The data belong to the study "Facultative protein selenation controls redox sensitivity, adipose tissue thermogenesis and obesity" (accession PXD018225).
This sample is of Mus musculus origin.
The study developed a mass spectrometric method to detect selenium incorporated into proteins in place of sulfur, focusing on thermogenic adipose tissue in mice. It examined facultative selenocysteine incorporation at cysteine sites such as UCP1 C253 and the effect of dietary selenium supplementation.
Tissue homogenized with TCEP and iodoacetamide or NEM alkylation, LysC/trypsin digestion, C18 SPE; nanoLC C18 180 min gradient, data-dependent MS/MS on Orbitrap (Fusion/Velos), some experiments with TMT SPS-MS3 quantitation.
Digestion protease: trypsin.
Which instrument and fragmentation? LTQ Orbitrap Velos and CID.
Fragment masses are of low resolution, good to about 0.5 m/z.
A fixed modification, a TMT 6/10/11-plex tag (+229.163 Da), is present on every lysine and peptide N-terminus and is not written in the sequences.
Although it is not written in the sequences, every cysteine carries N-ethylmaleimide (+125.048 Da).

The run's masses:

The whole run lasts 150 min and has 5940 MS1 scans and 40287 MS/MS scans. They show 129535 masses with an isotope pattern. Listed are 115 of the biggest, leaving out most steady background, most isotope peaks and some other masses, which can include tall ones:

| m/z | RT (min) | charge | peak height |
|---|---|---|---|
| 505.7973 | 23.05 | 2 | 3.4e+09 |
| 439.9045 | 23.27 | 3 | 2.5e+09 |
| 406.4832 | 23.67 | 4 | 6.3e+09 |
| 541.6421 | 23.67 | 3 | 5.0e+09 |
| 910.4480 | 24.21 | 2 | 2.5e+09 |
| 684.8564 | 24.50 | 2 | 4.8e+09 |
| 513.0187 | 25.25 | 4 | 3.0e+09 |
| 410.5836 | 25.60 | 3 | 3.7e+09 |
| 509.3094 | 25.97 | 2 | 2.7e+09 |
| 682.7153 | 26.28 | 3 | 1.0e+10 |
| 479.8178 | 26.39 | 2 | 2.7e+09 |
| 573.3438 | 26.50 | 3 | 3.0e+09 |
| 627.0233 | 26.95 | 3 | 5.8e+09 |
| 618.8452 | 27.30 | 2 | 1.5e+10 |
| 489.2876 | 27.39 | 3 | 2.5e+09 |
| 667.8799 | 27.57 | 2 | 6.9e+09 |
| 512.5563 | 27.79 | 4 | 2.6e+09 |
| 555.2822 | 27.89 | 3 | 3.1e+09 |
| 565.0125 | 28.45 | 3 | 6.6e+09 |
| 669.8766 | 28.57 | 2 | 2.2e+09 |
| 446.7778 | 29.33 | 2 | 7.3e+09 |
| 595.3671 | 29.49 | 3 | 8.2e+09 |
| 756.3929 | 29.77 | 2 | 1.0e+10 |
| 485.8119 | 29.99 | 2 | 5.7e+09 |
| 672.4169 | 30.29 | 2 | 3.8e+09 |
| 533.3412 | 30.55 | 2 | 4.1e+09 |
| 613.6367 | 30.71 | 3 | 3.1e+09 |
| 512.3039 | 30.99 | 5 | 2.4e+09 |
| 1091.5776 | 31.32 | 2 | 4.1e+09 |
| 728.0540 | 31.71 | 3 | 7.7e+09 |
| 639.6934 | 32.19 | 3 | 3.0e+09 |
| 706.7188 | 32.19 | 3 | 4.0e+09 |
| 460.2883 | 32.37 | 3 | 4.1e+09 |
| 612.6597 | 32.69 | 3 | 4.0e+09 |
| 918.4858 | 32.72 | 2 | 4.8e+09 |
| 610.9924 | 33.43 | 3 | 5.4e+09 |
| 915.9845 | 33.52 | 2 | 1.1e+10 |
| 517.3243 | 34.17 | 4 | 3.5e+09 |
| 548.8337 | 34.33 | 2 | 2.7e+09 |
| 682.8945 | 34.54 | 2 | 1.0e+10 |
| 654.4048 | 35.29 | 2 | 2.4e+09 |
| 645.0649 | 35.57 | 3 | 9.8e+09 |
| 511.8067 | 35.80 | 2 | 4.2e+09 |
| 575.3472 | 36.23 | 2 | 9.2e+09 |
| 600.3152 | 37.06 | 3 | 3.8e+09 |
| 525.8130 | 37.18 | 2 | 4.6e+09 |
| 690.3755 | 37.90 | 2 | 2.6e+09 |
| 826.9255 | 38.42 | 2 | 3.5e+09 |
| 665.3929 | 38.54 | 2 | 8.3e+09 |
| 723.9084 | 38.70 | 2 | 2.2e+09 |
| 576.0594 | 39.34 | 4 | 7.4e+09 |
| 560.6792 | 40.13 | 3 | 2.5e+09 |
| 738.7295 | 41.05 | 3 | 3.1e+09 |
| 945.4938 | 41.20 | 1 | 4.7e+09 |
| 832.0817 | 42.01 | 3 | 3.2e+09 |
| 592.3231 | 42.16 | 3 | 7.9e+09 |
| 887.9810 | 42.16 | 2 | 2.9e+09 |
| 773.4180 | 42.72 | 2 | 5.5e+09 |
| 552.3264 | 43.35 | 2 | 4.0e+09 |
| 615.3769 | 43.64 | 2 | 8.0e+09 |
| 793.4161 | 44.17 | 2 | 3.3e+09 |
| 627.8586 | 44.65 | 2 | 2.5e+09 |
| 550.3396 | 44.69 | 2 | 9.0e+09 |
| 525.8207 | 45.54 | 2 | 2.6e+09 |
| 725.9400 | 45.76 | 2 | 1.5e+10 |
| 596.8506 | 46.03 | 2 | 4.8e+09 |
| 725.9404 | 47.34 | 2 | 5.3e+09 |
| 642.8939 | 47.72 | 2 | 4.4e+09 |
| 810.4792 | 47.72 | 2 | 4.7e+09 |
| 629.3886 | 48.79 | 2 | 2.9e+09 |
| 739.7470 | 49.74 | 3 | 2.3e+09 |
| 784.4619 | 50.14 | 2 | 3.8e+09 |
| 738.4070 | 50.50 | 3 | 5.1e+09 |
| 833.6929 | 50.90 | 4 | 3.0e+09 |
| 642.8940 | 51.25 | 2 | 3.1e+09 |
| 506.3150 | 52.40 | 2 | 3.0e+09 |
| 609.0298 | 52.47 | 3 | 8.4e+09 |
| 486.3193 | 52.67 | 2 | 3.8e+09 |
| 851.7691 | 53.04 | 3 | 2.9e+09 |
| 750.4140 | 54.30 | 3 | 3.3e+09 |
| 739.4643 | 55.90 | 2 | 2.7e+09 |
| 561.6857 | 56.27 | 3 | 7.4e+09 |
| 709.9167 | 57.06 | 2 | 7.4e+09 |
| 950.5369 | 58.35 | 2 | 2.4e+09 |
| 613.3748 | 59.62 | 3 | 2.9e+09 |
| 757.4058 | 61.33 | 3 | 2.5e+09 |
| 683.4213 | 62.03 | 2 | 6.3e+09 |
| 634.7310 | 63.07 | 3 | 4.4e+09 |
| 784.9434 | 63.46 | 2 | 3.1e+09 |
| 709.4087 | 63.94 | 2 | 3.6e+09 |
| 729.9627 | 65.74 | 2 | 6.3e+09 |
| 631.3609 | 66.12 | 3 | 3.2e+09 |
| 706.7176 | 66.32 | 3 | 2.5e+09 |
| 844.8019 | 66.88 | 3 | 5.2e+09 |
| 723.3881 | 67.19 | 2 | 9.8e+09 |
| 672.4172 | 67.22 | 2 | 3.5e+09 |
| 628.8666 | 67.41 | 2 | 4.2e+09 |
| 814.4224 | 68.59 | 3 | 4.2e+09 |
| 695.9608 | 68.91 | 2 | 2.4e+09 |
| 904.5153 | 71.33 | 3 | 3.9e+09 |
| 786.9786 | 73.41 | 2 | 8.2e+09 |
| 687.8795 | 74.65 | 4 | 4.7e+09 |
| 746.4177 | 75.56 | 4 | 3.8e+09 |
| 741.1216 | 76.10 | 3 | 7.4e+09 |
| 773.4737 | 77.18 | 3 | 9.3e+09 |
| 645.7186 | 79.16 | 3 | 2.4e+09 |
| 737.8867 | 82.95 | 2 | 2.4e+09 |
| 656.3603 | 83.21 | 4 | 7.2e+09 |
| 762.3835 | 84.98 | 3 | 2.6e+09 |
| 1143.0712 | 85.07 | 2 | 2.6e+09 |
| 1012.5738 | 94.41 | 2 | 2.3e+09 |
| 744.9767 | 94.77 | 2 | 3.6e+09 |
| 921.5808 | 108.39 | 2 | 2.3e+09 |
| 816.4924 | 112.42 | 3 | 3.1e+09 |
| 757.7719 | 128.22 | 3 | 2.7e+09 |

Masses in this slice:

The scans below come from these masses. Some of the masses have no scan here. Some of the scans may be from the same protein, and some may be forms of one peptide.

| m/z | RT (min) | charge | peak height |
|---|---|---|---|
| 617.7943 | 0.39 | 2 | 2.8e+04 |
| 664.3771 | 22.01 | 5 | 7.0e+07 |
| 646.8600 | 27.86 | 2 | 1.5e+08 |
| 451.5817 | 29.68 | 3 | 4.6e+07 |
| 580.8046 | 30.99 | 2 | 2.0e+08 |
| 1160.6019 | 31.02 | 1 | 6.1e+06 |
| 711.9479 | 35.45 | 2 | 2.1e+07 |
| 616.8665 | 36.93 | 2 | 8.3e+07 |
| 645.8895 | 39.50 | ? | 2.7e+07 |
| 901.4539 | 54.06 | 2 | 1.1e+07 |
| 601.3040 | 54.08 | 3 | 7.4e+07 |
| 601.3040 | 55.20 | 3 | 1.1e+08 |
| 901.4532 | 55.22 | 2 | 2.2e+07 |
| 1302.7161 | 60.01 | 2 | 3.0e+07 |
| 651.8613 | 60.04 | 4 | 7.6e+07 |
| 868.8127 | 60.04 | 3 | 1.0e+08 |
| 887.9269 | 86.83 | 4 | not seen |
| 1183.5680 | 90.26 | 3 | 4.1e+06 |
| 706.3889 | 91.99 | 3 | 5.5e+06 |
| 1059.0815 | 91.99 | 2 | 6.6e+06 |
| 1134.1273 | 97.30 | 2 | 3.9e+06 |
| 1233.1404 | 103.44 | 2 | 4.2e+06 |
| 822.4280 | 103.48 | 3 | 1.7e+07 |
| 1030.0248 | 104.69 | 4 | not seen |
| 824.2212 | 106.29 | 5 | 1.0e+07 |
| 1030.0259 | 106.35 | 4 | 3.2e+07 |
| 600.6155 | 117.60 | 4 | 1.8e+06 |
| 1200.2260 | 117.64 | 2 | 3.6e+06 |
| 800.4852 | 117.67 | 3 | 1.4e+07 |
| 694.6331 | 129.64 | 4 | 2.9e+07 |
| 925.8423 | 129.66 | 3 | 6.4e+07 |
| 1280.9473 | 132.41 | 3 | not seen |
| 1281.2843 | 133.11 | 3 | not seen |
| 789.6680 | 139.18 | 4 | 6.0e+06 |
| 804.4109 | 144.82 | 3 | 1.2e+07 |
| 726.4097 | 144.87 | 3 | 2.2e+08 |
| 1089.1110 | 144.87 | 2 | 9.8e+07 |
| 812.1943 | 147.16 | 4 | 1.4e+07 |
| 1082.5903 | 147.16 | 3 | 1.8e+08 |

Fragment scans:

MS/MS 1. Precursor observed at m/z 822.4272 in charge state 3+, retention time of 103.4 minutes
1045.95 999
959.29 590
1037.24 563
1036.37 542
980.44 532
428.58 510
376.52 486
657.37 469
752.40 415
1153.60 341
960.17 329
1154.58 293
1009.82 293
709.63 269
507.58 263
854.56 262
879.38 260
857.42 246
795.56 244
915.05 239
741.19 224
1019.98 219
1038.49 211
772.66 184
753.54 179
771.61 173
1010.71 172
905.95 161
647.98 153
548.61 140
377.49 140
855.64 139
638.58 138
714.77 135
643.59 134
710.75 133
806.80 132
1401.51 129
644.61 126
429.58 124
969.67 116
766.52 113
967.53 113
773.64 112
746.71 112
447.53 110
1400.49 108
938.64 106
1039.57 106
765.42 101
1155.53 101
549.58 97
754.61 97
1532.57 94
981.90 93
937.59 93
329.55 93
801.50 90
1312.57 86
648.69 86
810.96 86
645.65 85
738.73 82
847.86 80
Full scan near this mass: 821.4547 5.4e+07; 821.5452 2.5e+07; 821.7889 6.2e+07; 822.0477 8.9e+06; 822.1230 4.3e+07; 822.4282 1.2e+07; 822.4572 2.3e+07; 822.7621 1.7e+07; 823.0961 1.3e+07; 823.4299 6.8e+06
What each peak is: 329.55 (b1) | 376.52 (y1) | 377.49 (y1 iso1) | 428.58 (b2) | 429.58 (b2 iso1) | 507.58 (y2 or b3-H2O) | 638.58 (y3) | 709.63 (b5) | 710.75 (b5 iso1) | 714.77 (y10++) | 741.19 (b12-H2O++) | 806.80 (b13++ or b6) | 854.56 (y5) | 855.64 (y5 iso1) | 857.42 (b14++) | 879.38 (y13++) | 937.59 (b7) | 967.53 (y6) | 980.44 (b16++) | 1019.98 (y16++) | 1045.95 (b17++) | 1153.60 (b9) | 1154.58 (b9 iso1)
Peptide matches:
- VVPPSPMTDPTM[+15.9949]LTDMMK [0.98]

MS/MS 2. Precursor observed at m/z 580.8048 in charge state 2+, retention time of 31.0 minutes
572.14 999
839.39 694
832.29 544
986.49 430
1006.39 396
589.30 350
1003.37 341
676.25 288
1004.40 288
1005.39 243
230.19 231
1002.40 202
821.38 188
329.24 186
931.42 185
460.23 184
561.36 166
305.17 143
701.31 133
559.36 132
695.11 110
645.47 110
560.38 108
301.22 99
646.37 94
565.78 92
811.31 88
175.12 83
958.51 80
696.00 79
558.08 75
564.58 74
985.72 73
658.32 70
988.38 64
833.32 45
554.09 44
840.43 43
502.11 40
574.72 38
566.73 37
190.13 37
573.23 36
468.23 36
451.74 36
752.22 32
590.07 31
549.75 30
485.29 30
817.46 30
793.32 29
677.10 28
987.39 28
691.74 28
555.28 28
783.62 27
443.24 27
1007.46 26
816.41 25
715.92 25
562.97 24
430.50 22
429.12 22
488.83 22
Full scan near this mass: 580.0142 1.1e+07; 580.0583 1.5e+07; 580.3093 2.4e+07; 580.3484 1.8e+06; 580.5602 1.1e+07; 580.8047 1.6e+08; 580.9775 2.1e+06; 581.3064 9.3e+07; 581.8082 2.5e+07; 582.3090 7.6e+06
What each peak is: 175.12 (y1) | 301.22 (a1) | 305.17 (y2-NH3) | 329.24 (b1) | 460.23 (b2) | 468.23 (y3-NH3) | 485.29 (y3) | 561.36 (a3) | 589.30 (b3) | 658.32 (b4-H2O) | 676.25 (b4) | 677.10 (b4 iso1) | 701.31 (y5) | 821.38 (b5-H2O) | 832.29 (y6) | 833.32 (y6 iso1) | 839.39 (b5) | 840.43 (b5 iso1) | 958.51 (a6) | 986.49 (b6) | 987.39 (b6 iso1)
Peptide matches:
- VMESYFR [0.99]

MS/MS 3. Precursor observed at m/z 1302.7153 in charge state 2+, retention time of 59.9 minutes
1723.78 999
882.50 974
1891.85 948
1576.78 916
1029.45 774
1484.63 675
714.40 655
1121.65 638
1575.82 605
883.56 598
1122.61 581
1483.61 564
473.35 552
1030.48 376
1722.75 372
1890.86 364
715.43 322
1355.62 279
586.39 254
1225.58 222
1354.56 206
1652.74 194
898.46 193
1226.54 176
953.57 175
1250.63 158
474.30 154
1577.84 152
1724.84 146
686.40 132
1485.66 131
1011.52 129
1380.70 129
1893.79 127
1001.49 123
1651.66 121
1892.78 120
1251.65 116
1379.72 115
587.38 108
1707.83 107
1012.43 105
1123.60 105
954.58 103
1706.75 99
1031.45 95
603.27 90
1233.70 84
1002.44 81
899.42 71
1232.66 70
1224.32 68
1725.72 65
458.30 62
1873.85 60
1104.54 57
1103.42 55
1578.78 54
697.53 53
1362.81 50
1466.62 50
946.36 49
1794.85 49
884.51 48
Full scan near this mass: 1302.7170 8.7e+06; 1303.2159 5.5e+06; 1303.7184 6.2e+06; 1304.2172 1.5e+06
What each peak is: 458.30 (b2) | 473.35 (y2) | 474.30 (y2 iso1) | 586.39 (y3) | 587.38 (y3 iso1) | 686.40 (a4) | 697.53 (y4-NH3) | 714.40 (y4) | 715.43 (y4 iso1) | 882.50 (y6) | 883.56 (y6 iso1) | 898.46 (b6) | 899.42 (b6 iso1) | 953.57 (y7) | 954.58 (y7 iso1) | 1001.49 (a7) | 1011.52 (b7-H2O) | 1029.45 (b7) | 1030.48 (b7 iso1) | 1104.54 (y9-NH3) | 1121.65 (y9) | 1225.58 (b9) | 1226.54 (b9 iso1) | 1232.66 (y10-H2O) | 1233.70 (y10-NH3) | 1250.63 (y10) | 1251.65 (y10 iso1) | 1354.56 (b10) | 1362.81 (y11-NH3) | 1379.72 (y11) | 1466.62 (b11-NH3) | 1483.61 (b11) | 1575.82 (y13) | 1651.66 (b13) | 1706.75 (y14) | 1707.83 (y14 iso1) | 1722.75 (b14) | 1890.86 (y16 or b16)
Peptide matches:
- EVQQPSMPVEEPAAPAQLPK [0.99]

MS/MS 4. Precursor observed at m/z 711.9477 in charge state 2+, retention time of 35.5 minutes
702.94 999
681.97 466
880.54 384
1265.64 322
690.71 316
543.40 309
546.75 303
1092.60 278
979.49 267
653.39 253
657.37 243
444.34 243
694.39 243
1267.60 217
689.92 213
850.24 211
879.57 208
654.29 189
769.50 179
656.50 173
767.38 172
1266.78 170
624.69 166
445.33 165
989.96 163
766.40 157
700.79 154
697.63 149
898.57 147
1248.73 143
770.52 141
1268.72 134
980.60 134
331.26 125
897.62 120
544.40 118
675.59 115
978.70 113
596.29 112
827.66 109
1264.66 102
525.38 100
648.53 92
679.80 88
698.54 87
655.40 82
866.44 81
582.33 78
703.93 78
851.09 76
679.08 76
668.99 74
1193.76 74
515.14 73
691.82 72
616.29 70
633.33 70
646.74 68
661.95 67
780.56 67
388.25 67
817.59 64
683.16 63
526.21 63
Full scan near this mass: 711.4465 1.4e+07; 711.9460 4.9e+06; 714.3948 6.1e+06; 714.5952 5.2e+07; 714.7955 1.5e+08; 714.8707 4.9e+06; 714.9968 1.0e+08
What each peak is: 331.26 (y3 or b1) | 388.25 (y4) | 444.34 (b2) | 525.38 (b3-H2O or y5) | 543.40 (b3) | 544.40 (b3 iso1) | 546.75 (y11++ or b9++) | 596.29 (y6) | 653.39 (y7) | 656.50 (b4) | 766.40 (y8) | 769.50 (b5) | 879.57 (y9) | 897.62 (b7) | 978.70 (y10)
Peptide matches:
- TLVLLGAHGVGR at M+1 [0.99]

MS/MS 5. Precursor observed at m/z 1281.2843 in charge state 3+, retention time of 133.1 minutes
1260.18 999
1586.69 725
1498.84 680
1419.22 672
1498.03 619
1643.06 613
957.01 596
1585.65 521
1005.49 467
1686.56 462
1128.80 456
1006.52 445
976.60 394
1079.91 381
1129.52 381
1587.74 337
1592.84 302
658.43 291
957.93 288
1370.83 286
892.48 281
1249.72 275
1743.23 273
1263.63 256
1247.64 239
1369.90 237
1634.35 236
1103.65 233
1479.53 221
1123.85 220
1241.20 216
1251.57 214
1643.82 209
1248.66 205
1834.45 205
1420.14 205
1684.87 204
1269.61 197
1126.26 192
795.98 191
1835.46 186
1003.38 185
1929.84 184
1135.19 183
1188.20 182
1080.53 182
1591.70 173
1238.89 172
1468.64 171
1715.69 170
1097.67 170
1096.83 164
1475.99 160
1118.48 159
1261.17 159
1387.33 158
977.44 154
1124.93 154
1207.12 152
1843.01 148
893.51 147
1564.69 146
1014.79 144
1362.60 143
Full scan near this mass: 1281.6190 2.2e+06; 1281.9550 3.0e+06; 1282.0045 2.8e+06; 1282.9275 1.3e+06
What each peak is: 658.43 (b4) | 795.98 (b11++) | 892.48 (b6) | 893.51 (b6 iso1) | 1003.38 (y9) | 1005.49 (b7) | 1118.48 (y10) | 1126.26 (y19++) | 1128.80 (b16++ or y28+++) | 1241.20 (b18++) | 1247.64 (y11) | 1248.66 (y11 iso1) | 1362.60 (b20++) | 1585.65 (y14)
Peptide matches:
- DIAEPHIPCLM[+15.9949]PEYFEPQIEDVSEAALEER at M+1 [0.65]
- DIAEPHIPCLM[+15.9949]PEYFEPQ[+0.9840]IEDVSEAALEER [0.20]
- DIAEPHIP[+15.9949]CLMPEYFEPQIEDVSEAALEER at M+1 [0.05]

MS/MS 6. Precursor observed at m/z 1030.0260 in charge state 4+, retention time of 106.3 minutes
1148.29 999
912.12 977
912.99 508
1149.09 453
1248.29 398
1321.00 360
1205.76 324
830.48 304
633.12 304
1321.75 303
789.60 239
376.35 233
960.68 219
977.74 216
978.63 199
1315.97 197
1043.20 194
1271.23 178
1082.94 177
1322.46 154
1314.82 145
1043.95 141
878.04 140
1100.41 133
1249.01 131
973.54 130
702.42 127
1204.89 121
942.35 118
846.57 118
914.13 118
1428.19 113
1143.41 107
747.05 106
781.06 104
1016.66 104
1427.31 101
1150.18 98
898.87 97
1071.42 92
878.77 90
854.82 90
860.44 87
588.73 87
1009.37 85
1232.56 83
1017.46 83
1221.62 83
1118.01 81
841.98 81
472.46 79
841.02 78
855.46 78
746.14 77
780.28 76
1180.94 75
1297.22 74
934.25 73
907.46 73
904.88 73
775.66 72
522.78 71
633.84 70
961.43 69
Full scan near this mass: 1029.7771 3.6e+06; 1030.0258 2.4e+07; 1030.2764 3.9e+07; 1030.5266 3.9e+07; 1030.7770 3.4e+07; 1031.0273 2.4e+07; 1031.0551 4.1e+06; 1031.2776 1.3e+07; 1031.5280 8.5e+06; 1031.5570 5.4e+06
What each peak is: 376.35 (y1) | 472.46 (b4++) | 522.78 (b5++) | 588.73 (b6++) | 633.12 (y7++) | 702.42 (b7++) | 746.14 (b8++) | 789.60 (b9++) | 878.04 (y10++) | 907.46 (y6) | 912.12 (b11++) | 960.68 (b12++) | 977.74 (y12++) | 1043.20 (y13++) | 1082.94 (b14++) | 1118.01 (b15++) | 1148.29 (y15++) | 1248.29 (b25+++) | 1427.31 (b19++)
Peptide matches:
- NLKETMCSSMNPIMAQCFDKSELSDK [0.99]

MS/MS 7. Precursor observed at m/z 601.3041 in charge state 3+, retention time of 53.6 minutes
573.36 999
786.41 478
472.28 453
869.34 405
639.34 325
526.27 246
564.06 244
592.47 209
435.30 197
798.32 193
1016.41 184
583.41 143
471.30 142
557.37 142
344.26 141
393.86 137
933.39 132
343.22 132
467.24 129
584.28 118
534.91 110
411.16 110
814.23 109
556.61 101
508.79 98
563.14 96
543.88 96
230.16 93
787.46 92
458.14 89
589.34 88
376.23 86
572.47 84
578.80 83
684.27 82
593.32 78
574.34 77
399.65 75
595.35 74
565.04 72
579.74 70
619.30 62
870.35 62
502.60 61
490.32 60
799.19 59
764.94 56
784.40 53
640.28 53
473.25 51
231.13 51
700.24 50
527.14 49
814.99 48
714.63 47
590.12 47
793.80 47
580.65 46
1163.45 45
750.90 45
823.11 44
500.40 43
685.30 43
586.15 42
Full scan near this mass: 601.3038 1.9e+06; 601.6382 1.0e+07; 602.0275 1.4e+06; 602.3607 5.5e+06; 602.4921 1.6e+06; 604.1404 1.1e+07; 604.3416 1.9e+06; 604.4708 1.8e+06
What each peak is: 393.86 (y6++) | 411.16 (y3) | 435.30 (b5++) | 458.14 (b1) | 467.24 (y7++) | 508.79 (b6++) | 526.27 (y4) | 573.36 (b7-H2O++) | 639.34 (y5) | 640.28 (y5 iso1) | 684.27 (b3) | 685.30 (b3 iso1) | 764.94 (b10++) | 786.41 (y6) | 787.46 (y6 iso1) | 798.32 (b4) | 799.19 (b4 iso1) | 814.23 (b11++) | 869.34 (b5) | 870.35 (b5 iso1) | 933.39 (y7) | 1016.41 (b6) | 1163.45 (b7)
Peptide matches:
- CPENAFFLDHVR [0.99]

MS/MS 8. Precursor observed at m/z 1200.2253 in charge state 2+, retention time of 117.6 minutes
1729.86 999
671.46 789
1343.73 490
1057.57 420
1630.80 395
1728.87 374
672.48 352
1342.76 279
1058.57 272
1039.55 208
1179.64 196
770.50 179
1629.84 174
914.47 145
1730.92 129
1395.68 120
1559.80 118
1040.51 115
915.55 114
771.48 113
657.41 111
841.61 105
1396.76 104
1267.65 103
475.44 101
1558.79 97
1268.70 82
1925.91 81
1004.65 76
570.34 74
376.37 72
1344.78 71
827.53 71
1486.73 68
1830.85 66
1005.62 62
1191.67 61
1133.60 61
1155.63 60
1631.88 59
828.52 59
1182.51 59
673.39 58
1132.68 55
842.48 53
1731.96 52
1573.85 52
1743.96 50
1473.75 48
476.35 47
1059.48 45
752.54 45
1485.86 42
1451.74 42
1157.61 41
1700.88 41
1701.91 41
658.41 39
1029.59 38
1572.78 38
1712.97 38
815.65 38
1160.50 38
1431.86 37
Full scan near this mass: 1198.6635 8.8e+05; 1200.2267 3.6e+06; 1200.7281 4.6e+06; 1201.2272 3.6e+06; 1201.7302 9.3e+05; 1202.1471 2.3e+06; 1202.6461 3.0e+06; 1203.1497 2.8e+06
What each peak is: 376.37 (y1) | 475.44 (y2) | 570.34 (b3) | 657.41 (b4) | 658.41 (b4 iso1) | 671.46 (y4) | 672.48 (y4 iso1) | 770.50 (y5 or b5) | 815.65 (y13++) | 827.53 (b6) | 841.61 (y6) | 842.48 (y6 iso1) | 914.47 (b7) | 1004.65 (y7) | 1029.59 (a8) | 1039.55 (b8-H2O) | 1057.57 (b8) | 1058.57 (b8 iso1) | 1132.68 (y8) | 1267.65 (b10) | 1268.70 (b10 iso1) | 1342.76 (y10) | 1395.68 (b11) | 1396.76 (b11 iso1) | 1485.86 (y11) | 1558.79 (b12) | 1559.80 (b12 iso1) | 1572.78 (y12) | 1629.84 (b13 or y13) | 1700.88 (a14) | 1728.87 (b14)
Peptide matches:
- VLQSLGSE[+14.0157]PIQYAVPVVK [0.90]

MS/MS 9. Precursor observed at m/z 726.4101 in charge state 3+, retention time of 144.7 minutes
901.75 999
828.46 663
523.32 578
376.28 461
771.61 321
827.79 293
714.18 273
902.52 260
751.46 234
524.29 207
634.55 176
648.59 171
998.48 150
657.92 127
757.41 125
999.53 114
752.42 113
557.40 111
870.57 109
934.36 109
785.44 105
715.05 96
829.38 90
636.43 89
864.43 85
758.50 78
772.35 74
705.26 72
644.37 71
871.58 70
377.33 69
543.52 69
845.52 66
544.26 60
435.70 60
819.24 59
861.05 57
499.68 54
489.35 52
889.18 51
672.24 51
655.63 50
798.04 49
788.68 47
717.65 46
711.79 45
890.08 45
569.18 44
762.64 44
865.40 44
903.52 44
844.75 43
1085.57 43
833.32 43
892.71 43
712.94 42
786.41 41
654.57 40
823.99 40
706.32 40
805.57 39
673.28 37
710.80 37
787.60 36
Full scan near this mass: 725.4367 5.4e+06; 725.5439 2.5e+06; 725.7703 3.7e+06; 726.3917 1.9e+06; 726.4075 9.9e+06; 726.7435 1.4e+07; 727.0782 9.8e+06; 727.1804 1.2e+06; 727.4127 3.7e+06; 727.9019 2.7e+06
What each peak is: 376.28 (y1) | 377.33 (y1 iso1) | 523.32 (y2) | 524.29 (y2 iso1) | 557.40 (b3) | 636.43 (y3) | 644.37 (b4) | 648.59 (b9-H2O++) | 714.18 (b10++) | 751.46 (y4) | 752.42 (y4 iso1) | 757.41 (b5) | 758.50 (b5 iso1) | 771.61 (b11++) | 827.79 (b12++) | 864.43 (y5) | 865.40 (y5 iso1) | 870.57 (b6) | 871.58 (b6 iso1) | 901.75 (b13++) | 998.48 (b7) | 999.53 (b7 iso1) | 1085.57 (b8)
Peptide matches:
- NNVSLLQSCIDLFK [0.99]

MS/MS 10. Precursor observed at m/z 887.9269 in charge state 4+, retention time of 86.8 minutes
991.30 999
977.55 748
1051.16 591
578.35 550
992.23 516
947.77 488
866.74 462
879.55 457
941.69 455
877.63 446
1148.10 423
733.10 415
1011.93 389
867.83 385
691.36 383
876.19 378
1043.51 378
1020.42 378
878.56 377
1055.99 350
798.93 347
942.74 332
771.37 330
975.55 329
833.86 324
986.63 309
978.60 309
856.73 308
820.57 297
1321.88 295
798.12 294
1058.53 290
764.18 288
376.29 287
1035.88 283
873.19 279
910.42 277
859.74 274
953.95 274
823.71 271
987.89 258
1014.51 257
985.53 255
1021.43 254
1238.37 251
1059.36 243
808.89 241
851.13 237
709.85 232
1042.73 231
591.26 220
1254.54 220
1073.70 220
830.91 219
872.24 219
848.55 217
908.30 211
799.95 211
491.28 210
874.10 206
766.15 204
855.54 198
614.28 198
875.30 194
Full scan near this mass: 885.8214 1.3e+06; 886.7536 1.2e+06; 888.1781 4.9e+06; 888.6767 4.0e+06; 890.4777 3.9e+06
What each peak is: 376.29 (y1) | 491.28 (y2) | 578.35 (y3) | 591.26 (b3) | 691.36 (y4) | 764.18 (y9++) | 820.57 (y5) | 833.86 (b12++) | 977.55 (y12++) | 1011.93 (b14++) | 1043.51 (y13++) | 1148.10 (y15++) | 1254.54 (b8) | 1321.88 (b17++)
Peptide matches:
- ETMCSSM[+15.9949]NPIMAQCFDKSELSDK [0.50]
- ETM[+15.9949]CSSMNPIMAQCFDKSELSDK [0.40]
- ETMCSSMNPIM[+15.9949]AQCFDKSELSDK [0.10]

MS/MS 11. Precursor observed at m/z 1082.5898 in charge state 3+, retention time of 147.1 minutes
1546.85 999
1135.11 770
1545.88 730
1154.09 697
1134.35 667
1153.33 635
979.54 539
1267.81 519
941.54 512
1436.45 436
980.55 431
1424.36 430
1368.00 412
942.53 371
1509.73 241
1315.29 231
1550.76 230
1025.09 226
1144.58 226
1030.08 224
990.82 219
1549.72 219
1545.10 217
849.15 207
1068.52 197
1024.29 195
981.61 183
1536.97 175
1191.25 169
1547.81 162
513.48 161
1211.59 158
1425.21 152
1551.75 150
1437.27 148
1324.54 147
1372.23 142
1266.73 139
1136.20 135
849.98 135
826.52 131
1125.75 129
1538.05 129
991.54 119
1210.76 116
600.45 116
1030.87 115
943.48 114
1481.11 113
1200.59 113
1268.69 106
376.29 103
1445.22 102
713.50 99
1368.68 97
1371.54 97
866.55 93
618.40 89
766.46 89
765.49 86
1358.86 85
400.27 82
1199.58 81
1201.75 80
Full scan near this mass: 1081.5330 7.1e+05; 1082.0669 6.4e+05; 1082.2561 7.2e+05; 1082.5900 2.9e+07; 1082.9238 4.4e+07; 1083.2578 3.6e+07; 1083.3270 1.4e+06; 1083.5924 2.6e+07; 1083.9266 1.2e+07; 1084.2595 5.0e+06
What each peak is: 376.29 (y1) | 400.27 (b2) | 513.48 (b3) | 618.40 (y3) | 713.50 (b5) | 765.49 (y4) | 826.52 (b6) | 849.15 (b12++) | 866.55 (y5) | 941.54 (b7) | 942.53 (b7 iso1) | 979.54 (y6) | 990.82 (b15++) | 1024.29 (y15++) | 1134.35 (b18++) | 1153.33 (y17++) | 1199.58 (b9) | 1210.76 (y18++) | 1266.73 (y9) | 1371.54 (b22++) | 1549.72 (y12) | 1550.76 (y12 iso1)
Peptide matches:
- GIISILDEECLRPGEATDLTFLEK [0.99]

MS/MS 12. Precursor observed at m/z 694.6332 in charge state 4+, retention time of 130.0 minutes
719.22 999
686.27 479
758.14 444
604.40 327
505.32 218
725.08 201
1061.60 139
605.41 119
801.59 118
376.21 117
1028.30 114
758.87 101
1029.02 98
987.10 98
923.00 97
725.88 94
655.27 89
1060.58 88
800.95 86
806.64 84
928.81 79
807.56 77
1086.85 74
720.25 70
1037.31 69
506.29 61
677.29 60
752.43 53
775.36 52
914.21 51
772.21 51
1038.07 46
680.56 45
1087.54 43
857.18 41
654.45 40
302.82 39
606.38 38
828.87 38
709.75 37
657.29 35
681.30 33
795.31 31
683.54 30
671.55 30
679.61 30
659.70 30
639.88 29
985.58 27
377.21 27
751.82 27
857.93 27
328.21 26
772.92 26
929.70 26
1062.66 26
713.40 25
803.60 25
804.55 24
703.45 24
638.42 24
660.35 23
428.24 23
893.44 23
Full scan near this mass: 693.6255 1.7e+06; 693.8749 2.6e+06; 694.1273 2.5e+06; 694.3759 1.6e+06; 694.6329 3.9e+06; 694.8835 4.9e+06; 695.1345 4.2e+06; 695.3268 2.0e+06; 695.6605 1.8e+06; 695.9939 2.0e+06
What each peak is: 376.21 (y1) | 377.21 (y1 iso1) | 505.32 (y2) | 506.29 (y2 iso1) | 604.40 (y3) | 605.41 (y3 iso1) | 639.88 (b10++) | 654.45 (b4) | 703.45 (y4) | 806.64 (b12++) | 857.18 (b13++) | 1028.30 (b16-H2O++) | 1061.60 (y16++)
Peptide matches:
- LLVVPMDGSHWFTMQTVVEK [0.99]

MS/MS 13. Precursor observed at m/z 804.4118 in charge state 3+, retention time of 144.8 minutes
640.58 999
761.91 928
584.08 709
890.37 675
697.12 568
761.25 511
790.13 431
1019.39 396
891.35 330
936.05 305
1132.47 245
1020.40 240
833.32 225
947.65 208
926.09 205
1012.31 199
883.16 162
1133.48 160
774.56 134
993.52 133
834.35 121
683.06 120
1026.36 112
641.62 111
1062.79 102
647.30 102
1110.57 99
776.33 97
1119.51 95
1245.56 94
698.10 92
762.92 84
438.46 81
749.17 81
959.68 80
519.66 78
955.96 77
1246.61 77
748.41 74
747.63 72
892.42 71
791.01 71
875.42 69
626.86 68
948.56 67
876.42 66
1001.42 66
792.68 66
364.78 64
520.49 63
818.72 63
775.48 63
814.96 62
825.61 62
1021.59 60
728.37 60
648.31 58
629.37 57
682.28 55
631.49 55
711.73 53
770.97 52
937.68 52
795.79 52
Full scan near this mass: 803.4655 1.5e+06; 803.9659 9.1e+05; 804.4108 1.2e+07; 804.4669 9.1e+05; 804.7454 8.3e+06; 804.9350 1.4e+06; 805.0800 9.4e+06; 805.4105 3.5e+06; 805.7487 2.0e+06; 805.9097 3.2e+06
What each peak is: 364.78 (b4++) | 438.46 (b5++) | 519.66 (b6++) | 584.08 (b7++) | 640.58 (b8++ or y16+++) | 647.30 (y5) | 697.12 (b9++) | 728.37 (b4) | 761.25 (b10++) | 776.33 (y6) | 790.13 (b11++) | 833.32 (y7) | 834.35 (y7 iso1) | 875.42 (b5) | 883.16 (b13++ or y15-H2O++) | 890.37 (y8) | 891.35 (y8 iso1) | 947.65 (b14++) | 1001.42 (y9-H2O) | 1012.31 (b15++) | 1019.39 (y9) | 1020.40 (y9 iso1) | 1062.79 (b16++) | 1119.51 (b17++) | 1132.47 (y10) | 1133.48 (y10 iso1) | 1245.56 (y11) | 1246.61 (y11 iso1)
Peptide matches:
- N[+0.9840]FHVFYQLLEGGEEETLR [0.95]

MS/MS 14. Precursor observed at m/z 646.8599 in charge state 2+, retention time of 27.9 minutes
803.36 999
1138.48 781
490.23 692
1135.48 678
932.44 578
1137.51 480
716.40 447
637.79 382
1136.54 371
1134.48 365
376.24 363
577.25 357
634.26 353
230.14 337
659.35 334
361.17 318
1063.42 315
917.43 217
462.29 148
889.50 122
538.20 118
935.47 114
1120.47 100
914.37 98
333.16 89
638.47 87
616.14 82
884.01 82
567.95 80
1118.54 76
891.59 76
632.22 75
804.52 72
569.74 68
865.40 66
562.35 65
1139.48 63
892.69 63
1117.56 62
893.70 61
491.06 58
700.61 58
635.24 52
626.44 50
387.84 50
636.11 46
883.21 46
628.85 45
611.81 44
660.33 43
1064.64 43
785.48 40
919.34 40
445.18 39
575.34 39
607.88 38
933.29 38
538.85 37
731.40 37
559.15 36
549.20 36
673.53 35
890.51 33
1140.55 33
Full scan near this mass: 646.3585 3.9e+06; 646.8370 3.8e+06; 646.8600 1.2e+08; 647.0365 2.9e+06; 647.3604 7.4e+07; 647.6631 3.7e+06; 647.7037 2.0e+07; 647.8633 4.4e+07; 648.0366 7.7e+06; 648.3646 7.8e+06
What each peak is: 333.16 (a1) | 361.17 (b1) | 376.24 (y1) | 462.29 (a2) | 490.23 (b2) | 491.06 (b2 iso1) | 549.20 (a3) | 559.15 (b3-H2O) | 562.35 (y2) | 577.25 (b3) | 616.14 (b4-H2O) | 634.26 (b4) | 635.24 (b4 iso1) | 637.79 (parent-H2O++) | 659.35 (y3) | 660.33 (y3 iso1) | 716.40 (y4) | 731.40 (b5) | 785.48 (y5-H2O) | 803.36 (y5) | 804.52 (y5 iso1) | 889.50 (a6) | 914.37 (y6-H2O) | 917.43 (b6) | 932.44 (y6) | 933.29 (y6 iso1)
Peptide matches:
- MESGPWK [0.99]

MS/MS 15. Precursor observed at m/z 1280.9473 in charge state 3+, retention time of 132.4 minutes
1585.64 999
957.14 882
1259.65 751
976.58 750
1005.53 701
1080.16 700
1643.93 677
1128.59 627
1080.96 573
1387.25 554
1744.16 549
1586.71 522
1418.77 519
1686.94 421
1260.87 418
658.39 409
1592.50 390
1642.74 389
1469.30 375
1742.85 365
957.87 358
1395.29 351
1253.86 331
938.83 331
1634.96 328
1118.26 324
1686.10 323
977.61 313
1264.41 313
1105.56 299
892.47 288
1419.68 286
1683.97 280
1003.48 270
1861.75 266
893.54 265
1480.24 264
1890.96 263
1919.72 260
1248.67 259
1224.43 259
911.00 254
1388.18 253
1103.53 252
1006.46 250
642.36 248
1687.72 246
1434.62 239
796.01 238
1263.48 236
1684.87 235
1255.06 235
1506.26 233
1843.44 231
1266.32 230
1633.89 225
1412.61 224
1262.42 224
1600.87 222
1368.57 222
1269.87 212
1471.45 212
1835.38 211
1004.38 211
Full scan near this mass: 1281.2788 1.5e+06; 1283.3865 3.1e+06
What each peak is: 658.39 (b4) | 796.01 (b11++) | 892.47 (b6) | 1003.48 (y9) | 1004.38 (y9 iso1) | 1005.53 (b7) | 1006.46 (b7 iso1) | 1118.26 (y10) | 1128.59 (b16++ or y28+++) | 1418.77 (y23++) | 1469.30 (b22++) | 1585.64 (y14) | 1586.71 (y14 iso1) | 1592.50 (y26++) | 1861.75 (y16)
Peptide matches:
- DIAEPHIPCLM[+15.9949]PEYFEPQIEDVSEAALEER [0.90]

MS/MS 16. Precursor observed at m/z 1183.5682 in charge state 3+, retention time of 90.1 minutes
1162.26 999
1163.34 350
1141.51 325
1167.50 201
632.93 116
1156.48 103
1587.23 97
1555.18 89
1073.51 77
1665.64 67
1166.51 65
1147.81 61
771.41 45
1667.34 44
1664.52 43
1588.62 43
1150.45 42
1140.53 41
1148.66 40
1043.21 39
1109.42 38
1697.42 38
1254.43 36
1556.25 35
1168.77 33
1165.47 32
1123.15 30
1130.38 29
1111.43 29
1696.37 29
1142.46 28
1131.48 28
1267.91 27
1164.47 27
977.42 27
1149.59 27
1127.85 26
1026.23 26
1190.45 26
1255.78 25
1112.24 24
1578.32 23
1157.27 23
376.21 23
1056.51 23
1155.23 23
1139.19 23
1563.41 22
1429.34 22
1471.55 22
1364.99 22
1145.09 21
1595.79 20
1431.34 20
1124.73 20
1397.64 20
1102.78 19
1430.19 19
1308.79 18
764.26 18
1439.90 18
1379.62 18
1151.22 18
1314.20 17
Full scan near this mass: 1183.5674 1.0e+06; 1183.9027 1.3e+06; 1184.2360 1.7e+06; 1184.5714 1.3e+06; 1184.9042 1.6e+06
Against scan 6, this peptide measures about 568.39 Da lighter. Recurring here: that scan's y1, y7++, y12++ and y13++.
What each peak is: 376.21 (y1) | 632.93 (y7++) | 977.42 (y12++) | 1043.21 (y13++) | 1140.53 (b7) | 1254.43 (b8) | 1587.23 (b22++)
Peptide matches:
- ETM[+15.9949]CSSMNPIMAQCFDKSELSDK [0.85]

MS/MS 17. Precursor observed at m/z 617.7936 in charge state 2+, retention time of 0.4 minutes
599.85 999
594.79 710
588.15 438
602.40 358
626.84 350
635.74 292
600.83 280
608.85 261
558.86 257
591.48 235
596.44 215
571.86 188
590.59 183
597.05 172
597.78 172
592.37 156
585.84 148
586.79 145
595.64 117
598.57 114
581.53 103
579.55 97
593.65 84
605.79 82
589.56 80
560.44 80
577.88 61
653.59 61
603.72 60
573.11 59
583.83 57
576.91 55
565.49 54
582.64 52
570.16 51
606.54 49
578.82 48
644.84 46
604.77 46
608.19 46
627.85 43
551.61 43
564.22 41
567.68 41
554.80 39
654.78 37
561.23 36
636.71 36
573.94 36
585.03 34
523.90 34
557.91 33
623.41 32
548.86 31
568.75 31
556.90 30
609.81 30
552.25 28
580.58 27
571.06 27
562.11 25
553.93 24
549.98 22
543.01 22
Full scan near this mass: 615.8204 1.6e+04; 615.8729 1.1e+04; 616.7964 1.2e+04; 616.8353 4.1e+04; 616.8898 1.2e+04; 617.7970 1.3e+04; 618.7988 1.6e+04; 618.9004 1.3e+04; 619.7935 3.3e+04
What each peak is: none made
Peptide matches: no peptide assigned

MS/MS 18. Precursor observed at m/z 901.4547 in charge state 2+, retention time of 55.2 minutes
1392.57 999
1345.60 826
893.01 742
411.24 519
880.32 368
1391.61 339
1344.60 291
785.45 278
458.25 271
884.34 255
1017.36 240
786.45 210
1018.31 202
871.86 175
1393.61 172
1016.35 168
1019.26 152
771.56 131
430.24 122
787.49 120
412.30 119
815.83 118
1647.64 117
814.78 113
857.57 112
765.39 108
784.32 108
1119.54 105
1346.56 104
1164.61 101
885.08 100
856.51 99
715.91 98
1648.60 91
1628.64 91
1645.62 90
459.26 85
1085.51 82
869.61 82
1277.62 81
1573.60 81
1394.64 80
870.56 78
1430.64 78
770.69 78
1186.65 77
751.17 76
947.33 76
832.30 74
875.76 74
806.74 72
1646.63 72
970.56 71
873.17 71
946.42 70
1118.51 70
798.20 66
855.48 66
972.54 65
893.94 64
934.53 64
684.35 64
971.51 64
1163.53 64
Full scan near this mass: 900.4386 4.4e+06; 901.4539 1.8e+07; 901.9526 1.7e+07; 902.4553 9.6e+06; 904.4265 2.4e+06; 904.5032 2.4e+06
The same neutral mass as scan 7, in a different charge state, but 2 min later. Recurring here: that scan's b1, b3, b4, b6, b7, y3 and y6.
What each peak is: 411.24 (y3) | 412.30 (y3 iso1) | 430.24 (a1) | 458.25 (b1) | 459.26 (b1 iso1) | 684.35 (b3) | 786.45 (y6) | 787.49 (y6 iso1) | 798.20 (b4) | 1016.35 (b6) | 1118.51 (y9) | 1163.53 (b7) | 1344.60 (y11) | 1391.61 (b9)
Peptide matches:
- CPENAFFLDHVR [0.99]

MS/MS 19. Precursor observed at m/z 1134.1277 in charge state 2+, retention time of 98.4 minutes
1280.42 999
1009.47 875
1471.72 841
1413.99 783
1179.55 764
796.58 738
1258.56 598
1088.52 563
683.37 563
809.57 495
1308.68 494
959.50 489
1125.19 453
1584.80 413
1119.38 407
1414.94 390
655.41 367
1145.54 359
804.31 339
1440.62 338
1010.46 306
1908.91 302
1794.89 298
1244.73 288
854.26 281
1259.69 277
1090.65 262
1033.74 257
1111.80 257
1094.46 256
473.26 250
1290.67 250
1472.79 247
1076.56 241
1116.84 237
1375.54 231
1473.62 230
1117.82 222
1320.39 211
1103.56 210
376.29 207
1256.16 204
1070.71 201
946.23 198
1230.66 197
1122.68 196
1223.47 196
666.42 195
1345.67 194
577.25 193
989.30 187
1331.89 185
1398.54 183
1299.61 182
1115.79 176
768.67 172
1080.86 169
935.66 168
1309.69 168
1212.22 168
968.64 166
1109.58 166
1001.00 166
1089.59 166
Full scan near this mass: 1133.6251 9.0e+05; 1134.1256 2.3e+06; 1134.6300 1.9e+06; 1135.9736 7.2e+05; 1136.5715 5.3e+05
What each peak is: 376.29 (y1) | 473.26 (b3) | 577.25 (y3) | 683.37 (b5) | 796.58 (b6) | 809.57 (y5) | 959.50 (b7) | 1009.47 (y7) | 1010.46 (y7 iso1) | 1088.52 (b8) | 1089.59 (b8 iso1) | 1122.68 (y8) | 1125.19 (parent-H2O++) | 1145.54 (b9) | 1179.55 (y9) | 1230.66 (a10) | 1258.56 (b10) | 1259.69 (b10 iso1) | 1290.67 (y10-H2O) | 1308.68 (y10) | 1309.69 (y10 iso1) | 1345.67 (b11) | 1471.72 (y11) | 1472.79 (y11 iso1) | 1584.80 (y12) | 1794.89 (y14) | 1908.91 (y16)
Peptide matches:
- EGGPLLYEGISLTMNSK [0.99]

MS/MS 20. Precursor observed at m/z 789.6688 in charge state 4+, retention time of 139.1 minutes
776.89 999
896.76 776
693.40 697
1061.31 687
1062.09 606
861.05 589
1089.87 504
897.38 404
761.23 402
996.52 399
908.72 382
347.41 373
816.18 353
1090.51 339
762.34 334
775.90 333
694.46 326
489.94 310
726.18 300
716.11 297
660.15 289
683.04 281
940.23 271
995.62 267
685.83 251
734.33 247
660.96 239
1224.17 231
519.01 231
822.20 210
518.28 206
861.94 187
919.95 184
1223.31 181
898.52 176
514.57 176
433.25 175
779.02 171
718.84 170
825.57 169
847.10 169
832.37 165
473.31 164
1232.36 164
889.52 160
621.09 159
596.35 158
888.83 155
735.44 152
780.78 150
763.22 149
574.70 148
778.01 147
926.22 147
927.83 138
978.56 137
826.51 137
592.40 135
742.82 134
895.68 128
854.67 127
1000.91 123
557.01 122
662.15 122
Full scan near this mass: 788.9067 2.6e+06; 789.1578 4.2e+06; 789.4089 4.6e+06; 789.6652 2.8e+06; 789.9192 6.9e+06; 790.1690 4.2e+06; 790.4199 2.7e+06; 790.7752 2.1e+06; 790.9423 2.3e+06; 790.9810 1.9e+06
What each peak is: 347.41 (y4++) | 433.25 (y2) | 489.94 (y7++) | 518.28 (y8++) | 596.35 (y3) | 683.04 (y11++) | 693.40 (y4) | 694.46 (y4 iso1) | 825.57 (b13++ or b6-H2O) | 861.05 (b14++) | 896.76 (b15++) | 919.95 (y16++) | 940.23 (b16++) | 978.56 (y7) | 995.62 (b17-H2O++) | 1000.91 (y17++) | 1061.31 (b18++) | 1089.87 (b19++) | 1223.31 (b22-H2O++) | 1232.36 (b22++)
Peptide matches:
- VTNGELLAQYMAEAASELGPSTPYGK [0.90]

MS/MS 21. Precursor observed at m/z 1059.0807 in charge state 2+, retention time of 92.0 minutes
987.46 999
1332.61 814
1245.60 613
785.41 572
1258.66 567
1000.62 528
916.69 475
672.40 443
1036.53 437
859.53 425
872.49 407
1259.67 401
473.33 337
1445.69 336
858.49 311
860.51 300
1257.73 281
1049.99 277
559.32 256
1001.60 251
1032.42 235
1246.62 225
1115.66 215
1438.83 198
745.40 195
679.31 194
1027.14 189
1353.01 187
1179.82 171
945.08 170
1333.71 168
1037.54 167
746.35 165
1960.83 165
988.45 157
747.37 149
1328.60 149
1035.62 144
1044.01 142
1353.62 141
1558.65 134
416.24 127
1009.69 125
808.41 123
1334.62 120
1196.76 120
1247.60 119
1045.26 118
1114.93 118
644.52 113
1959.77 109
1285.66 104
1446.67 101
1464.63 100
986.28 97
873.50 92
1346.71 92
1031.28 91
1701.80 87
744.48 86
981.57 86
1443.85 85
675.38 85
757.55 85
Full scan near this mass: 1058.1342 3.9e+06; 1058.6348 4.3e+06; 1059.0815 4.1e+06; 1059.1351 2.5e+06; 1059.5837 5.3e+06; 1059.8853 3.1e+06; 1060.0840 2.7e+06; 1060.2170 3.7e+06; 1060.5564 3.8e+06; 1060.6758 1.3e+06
What each peak is: 416.24 (b2) | 559.32 (b3) | 672.40 (b4) | 679.31 (y6) | 785.41 (b5) | 808.41 (y7) | 872.49 (b6) | 873.50 (b6 iso1) | 1035.62 (y9) | 1049.99 (parent-H2O++) | 1196.76 (b9) | 1245.60 (y11) | 1246.62 (y11 iso1) | 1332.61 (y12) | 1333.71 (y12 iso1) | 1438.83 (b11) | 1445.69 (y13) | 1446.67 (y13 iso1) | 1701.80 (y15)
Peptide matches:
- GEE[+14.0157]LLSPLNLEQAAYAR [0.85]

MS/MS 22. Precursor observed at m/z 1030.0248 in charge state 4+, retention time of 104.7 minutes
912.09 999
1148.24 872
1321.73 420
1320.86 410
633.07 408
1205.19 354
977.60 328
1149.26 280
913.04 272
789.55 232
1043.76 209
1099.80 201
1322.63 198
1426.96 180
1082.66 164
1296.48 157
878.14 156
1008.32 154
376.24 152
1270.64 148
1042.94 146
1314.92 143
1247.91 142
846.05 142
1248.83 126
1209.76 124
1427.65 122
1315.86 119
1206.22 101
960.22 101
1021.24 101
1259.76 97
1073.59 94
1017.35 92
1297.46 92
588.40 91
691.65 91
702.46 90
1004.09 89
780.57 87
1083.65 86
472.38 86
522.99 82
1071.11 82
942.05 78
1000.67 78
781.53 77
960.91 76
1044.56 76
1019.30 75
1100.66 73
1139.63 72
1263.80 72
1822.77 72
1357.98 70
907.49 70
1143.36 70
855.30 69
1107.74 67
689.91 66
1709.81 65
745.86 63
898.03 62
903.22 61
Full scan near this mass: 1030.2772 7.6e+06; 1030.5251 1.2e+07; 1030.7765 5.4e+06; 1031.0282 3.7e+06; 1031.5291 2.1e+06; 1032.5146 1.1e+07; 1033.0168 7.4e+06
The same precursor as scan 6, but 2 min earlier. Recurring here: scan 6's b19++, y1, y6, y7++, y10++, y12++, y13++ and y15++.
What each peak is: 376.24 (y1) | 472.38 (b4++) | 522.99 (b5++) | 588.40 (b6++) | 633.07 (y7++) | 691.65 (y4) | 702.46 (b7++) | 745.86 (b8++) | 789.55 (b9++) | 855.30 (b10++) | 878.14 (y10++) | 907.49 (y6) | 912.09 (b11++) | 942.05 (y11++) | 977.60 (y12++) | 1017.35 (b13++) | 1042.94 (y13++) | 1071.11 (b20+++) | 1073.59 (b14-H2O++) | 1082.66 (b14++) | 1099.80 (y14++) | 1148.24 (y15++) | 1205.19 (y16++) | 1209.76 (b24+++) | 1270.64 (y17++) | 1296.48 (b17++) | 1357.98 (y19++) | 1426.96 (b19++) | 1822.77 (b11)
Peptide matches:
- NLKETMCSSMNPIMAQCFDKSELSDK [0.99]

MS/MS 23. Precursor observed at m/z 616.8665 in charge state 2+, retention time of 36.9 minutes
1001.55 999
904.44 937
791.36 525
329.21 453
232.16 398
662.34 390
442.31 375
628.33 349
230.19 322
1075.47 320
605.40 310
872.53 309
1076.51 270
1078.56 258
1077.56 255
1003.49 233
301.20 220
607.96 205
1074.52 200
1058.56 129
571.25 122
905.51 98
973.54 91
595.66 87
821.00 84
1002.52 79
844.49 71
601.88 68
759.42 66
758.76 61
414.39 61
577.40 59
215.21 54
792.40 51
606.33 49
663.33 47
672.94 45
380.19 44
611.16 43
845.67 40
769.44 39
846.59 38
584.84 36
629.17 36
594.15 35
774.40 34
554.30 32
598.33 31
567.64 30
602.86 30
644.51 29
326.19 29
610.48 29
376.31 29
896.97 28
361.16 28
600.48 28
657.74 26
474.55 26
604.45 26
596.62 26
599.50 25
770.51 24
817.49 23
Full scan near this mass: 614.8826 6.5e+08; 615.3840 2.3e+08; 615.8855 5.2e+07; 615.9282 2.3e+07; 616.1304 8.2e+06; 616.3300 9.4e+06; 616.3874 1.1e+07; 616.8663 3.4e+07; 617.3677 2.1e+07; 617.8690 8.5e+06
What each peak is: 232.16 (y2) | 301.20 (a1) | 329.21 (b1) | 361.16 (y3) | 414.39 (a2) | 442.31 (b2) | 554.30 (y5-NH3) | 571.25 (y5) | 577.40 (a3) | 605.40 (b3) | 606.33 (b3 iso1) | 607.96 (parent-H2O++) | 628.33 (y6) | 629.17 (y6 iso1) | 644.51 (b4-H2O) | 662.34 (b4) | 663.33 (b4 iso1) | 759.42 (b5) | 774.40 (y7-NH3) | 791.36 (y7) | 792.40 (y7 iso1) | 844.49 (a6) | 872.53 (b6) | 904.44 (y8) | 905.51 (y8 iso1) | 973.54 (a7) | 1001.55 (b7) | 1002.52 (b7 iso1) | 1058.56 (b8)
Peptide matches:
- VLYGPLEGR [0.99]

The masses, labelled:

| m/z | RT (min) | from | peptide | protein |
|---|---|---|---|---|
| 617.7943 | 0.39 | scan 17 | not assigned | - |
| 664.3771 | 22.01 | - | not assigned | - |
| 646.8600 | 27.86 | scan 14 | MESGPWK | Ptcd3 |
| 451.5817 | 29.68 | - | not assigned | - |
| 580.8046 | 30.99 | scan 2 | VMESYFR | P3h1 |
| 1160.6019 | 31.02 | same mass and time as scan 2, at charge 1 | VMESYFR | P3h1 |
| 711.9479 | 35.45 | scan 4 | TLVLLGAHGVGR at M+1 | Cask |
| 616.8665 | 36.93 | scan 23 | VLYGPLEGR | Ralgapa2 |
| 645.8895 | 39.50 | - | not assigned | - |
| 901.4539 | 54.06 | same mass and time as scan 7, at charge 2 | CPENAFFLDHVR | Myo1c |
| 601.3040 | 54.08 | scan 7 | CPENAFFLDHVR | Myo1c |
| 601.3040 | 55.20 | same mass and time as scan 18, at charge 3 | CPENAFFLDHVR | Myo1c |
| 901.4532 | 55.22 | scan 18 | CPENAFFLDHVR | Myo1c |
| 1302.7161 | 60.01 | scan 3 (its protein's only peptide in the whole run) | EVQQPSMPVEEPAAPAQLPK | Hcls1 (rests on one peptide) |
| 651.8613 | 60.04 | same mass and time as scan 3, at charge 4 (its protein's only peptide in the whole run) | EVQQPSMPVEEPAAPAQLPK | Hcls1 (rests on one peptide) |
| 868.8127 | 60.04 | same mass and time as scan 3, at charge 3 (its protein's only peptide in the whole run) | EVQQPSMPVEEPAAPAQLPK | Hcls1 (rests on one peptide) |
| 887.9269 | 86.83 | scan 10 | ETMCSSM[+15.9949]NPIMAQCFDKSELSDK (site uncertain) | Myo1c |
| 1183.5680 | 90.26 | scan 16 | ETM[+15.9949]CSSMNPIMAQCFDKSELSDK | Myo1c |
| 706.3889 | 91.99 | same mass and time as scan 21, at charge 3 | GEE[+14.0157]LLSPLNLEQAAYAR | Myo1c |
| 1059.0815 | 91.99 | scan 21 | GEE[+14.0157]LLSPLNLEQAAYAR | Myo1c |
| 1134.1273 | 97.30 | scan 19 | EGGPLLYEGISLTMNSK | P3h1 |
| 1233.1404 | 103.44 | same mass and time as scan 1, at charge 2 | VVPPSPMTDPTM[+15.9949]LTDMMK | Emc3 |
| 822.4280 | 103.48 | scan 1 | VVPPSPMTDPTM[+15.9949]LTDMMK | Emc3 |
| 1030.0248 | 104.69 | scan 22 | NLKETMCSSMNPIMAQCFDKSELSDK | Myo1c |
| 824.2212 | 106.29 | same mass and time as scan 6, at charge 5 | NLKETMCSSMNPIMAQCFDKSELSDK | Myo1c |
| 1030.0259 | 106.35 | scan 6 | NLKETMCSSMNPIMAQCFDKSELSDK | Myo1c |
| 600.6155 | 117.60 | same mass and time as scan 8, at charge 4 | VLQSLGSE[+14.0157]PIQYAVPVVK | Myo1c |
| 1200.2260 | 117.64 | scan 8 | VLQSLGSE[+14.0157]PIQYAVPVVK | Myo1c |
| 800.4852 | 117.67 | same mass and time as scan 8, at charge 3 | VLQSLGSE[+14.0157]PIQYAVPVVK | Myo1c |
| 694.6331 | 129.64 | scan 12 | LLVVPMDGSHWFTMQTVVEK | Ugt1a7 |
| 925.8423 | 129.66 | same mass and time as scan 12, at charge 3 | LLVVPMDGSHWFTMQTVVEK | Ugt1a7 |
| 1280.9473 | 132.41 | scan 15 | DIAEPHIPCLM[+15.9949]PEYFEPQIEDVSEAALEER | Ptcd3 |
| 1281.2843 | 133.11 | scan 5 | DIAEPHIPCLM[+15.9949]PEYFEPQIEDVSEAALEER at M+1 (modification uncertain) | Ptcd3 |
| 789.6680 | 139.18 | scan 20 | VTNGELLAQYMAEAASELGPSTPYGK | Sh3glb2 |
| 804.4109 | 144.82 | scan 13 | N[+0.9840]FHVFYQLLEGGEEETLR | Myo1c |
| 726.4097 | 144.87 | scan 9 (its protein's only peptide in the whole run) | NNVSLLQSCIDLFK | Snx5 (rests on one peptide) |
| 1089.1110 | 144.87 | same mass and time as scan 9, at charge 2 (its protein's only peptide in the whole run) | NNVSLLQSCIDLFK | Snx5 (rests on one peptide) |
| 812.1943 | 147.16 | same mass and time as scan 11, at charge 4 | GIISILDEECLRPGEATDLTFLEK | Myo1c |
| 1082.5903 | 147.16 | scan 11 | GIISILDEECLRPGEATDLTFLEK | Myo1c |

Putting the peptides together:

- Scans 2 and 19: 2 peptides of Prolyl 3-hydroxylase 1 (P3h1, Q3V1T4). These scans cover residues 451-467 and 551-557 of its 739 residues.
- Scans 5, 14 and 15: 2 peptides of Small ribosomal subunit protein mS39 (Ptcd3, Q14C51). These scans cover residues 132-161 and 232-238 of its 685 residues.
- Scans 6, 7, 8, 10, 11, 13, 16, 18, 21 and 22: 7 peptides of Unconventional myosin-Ic (Myo1c, Q9WTI7). These scans cover residues 236-253, 362-378, 489-512, 569-594, 802-813 and 910-927 of its 1063 residues.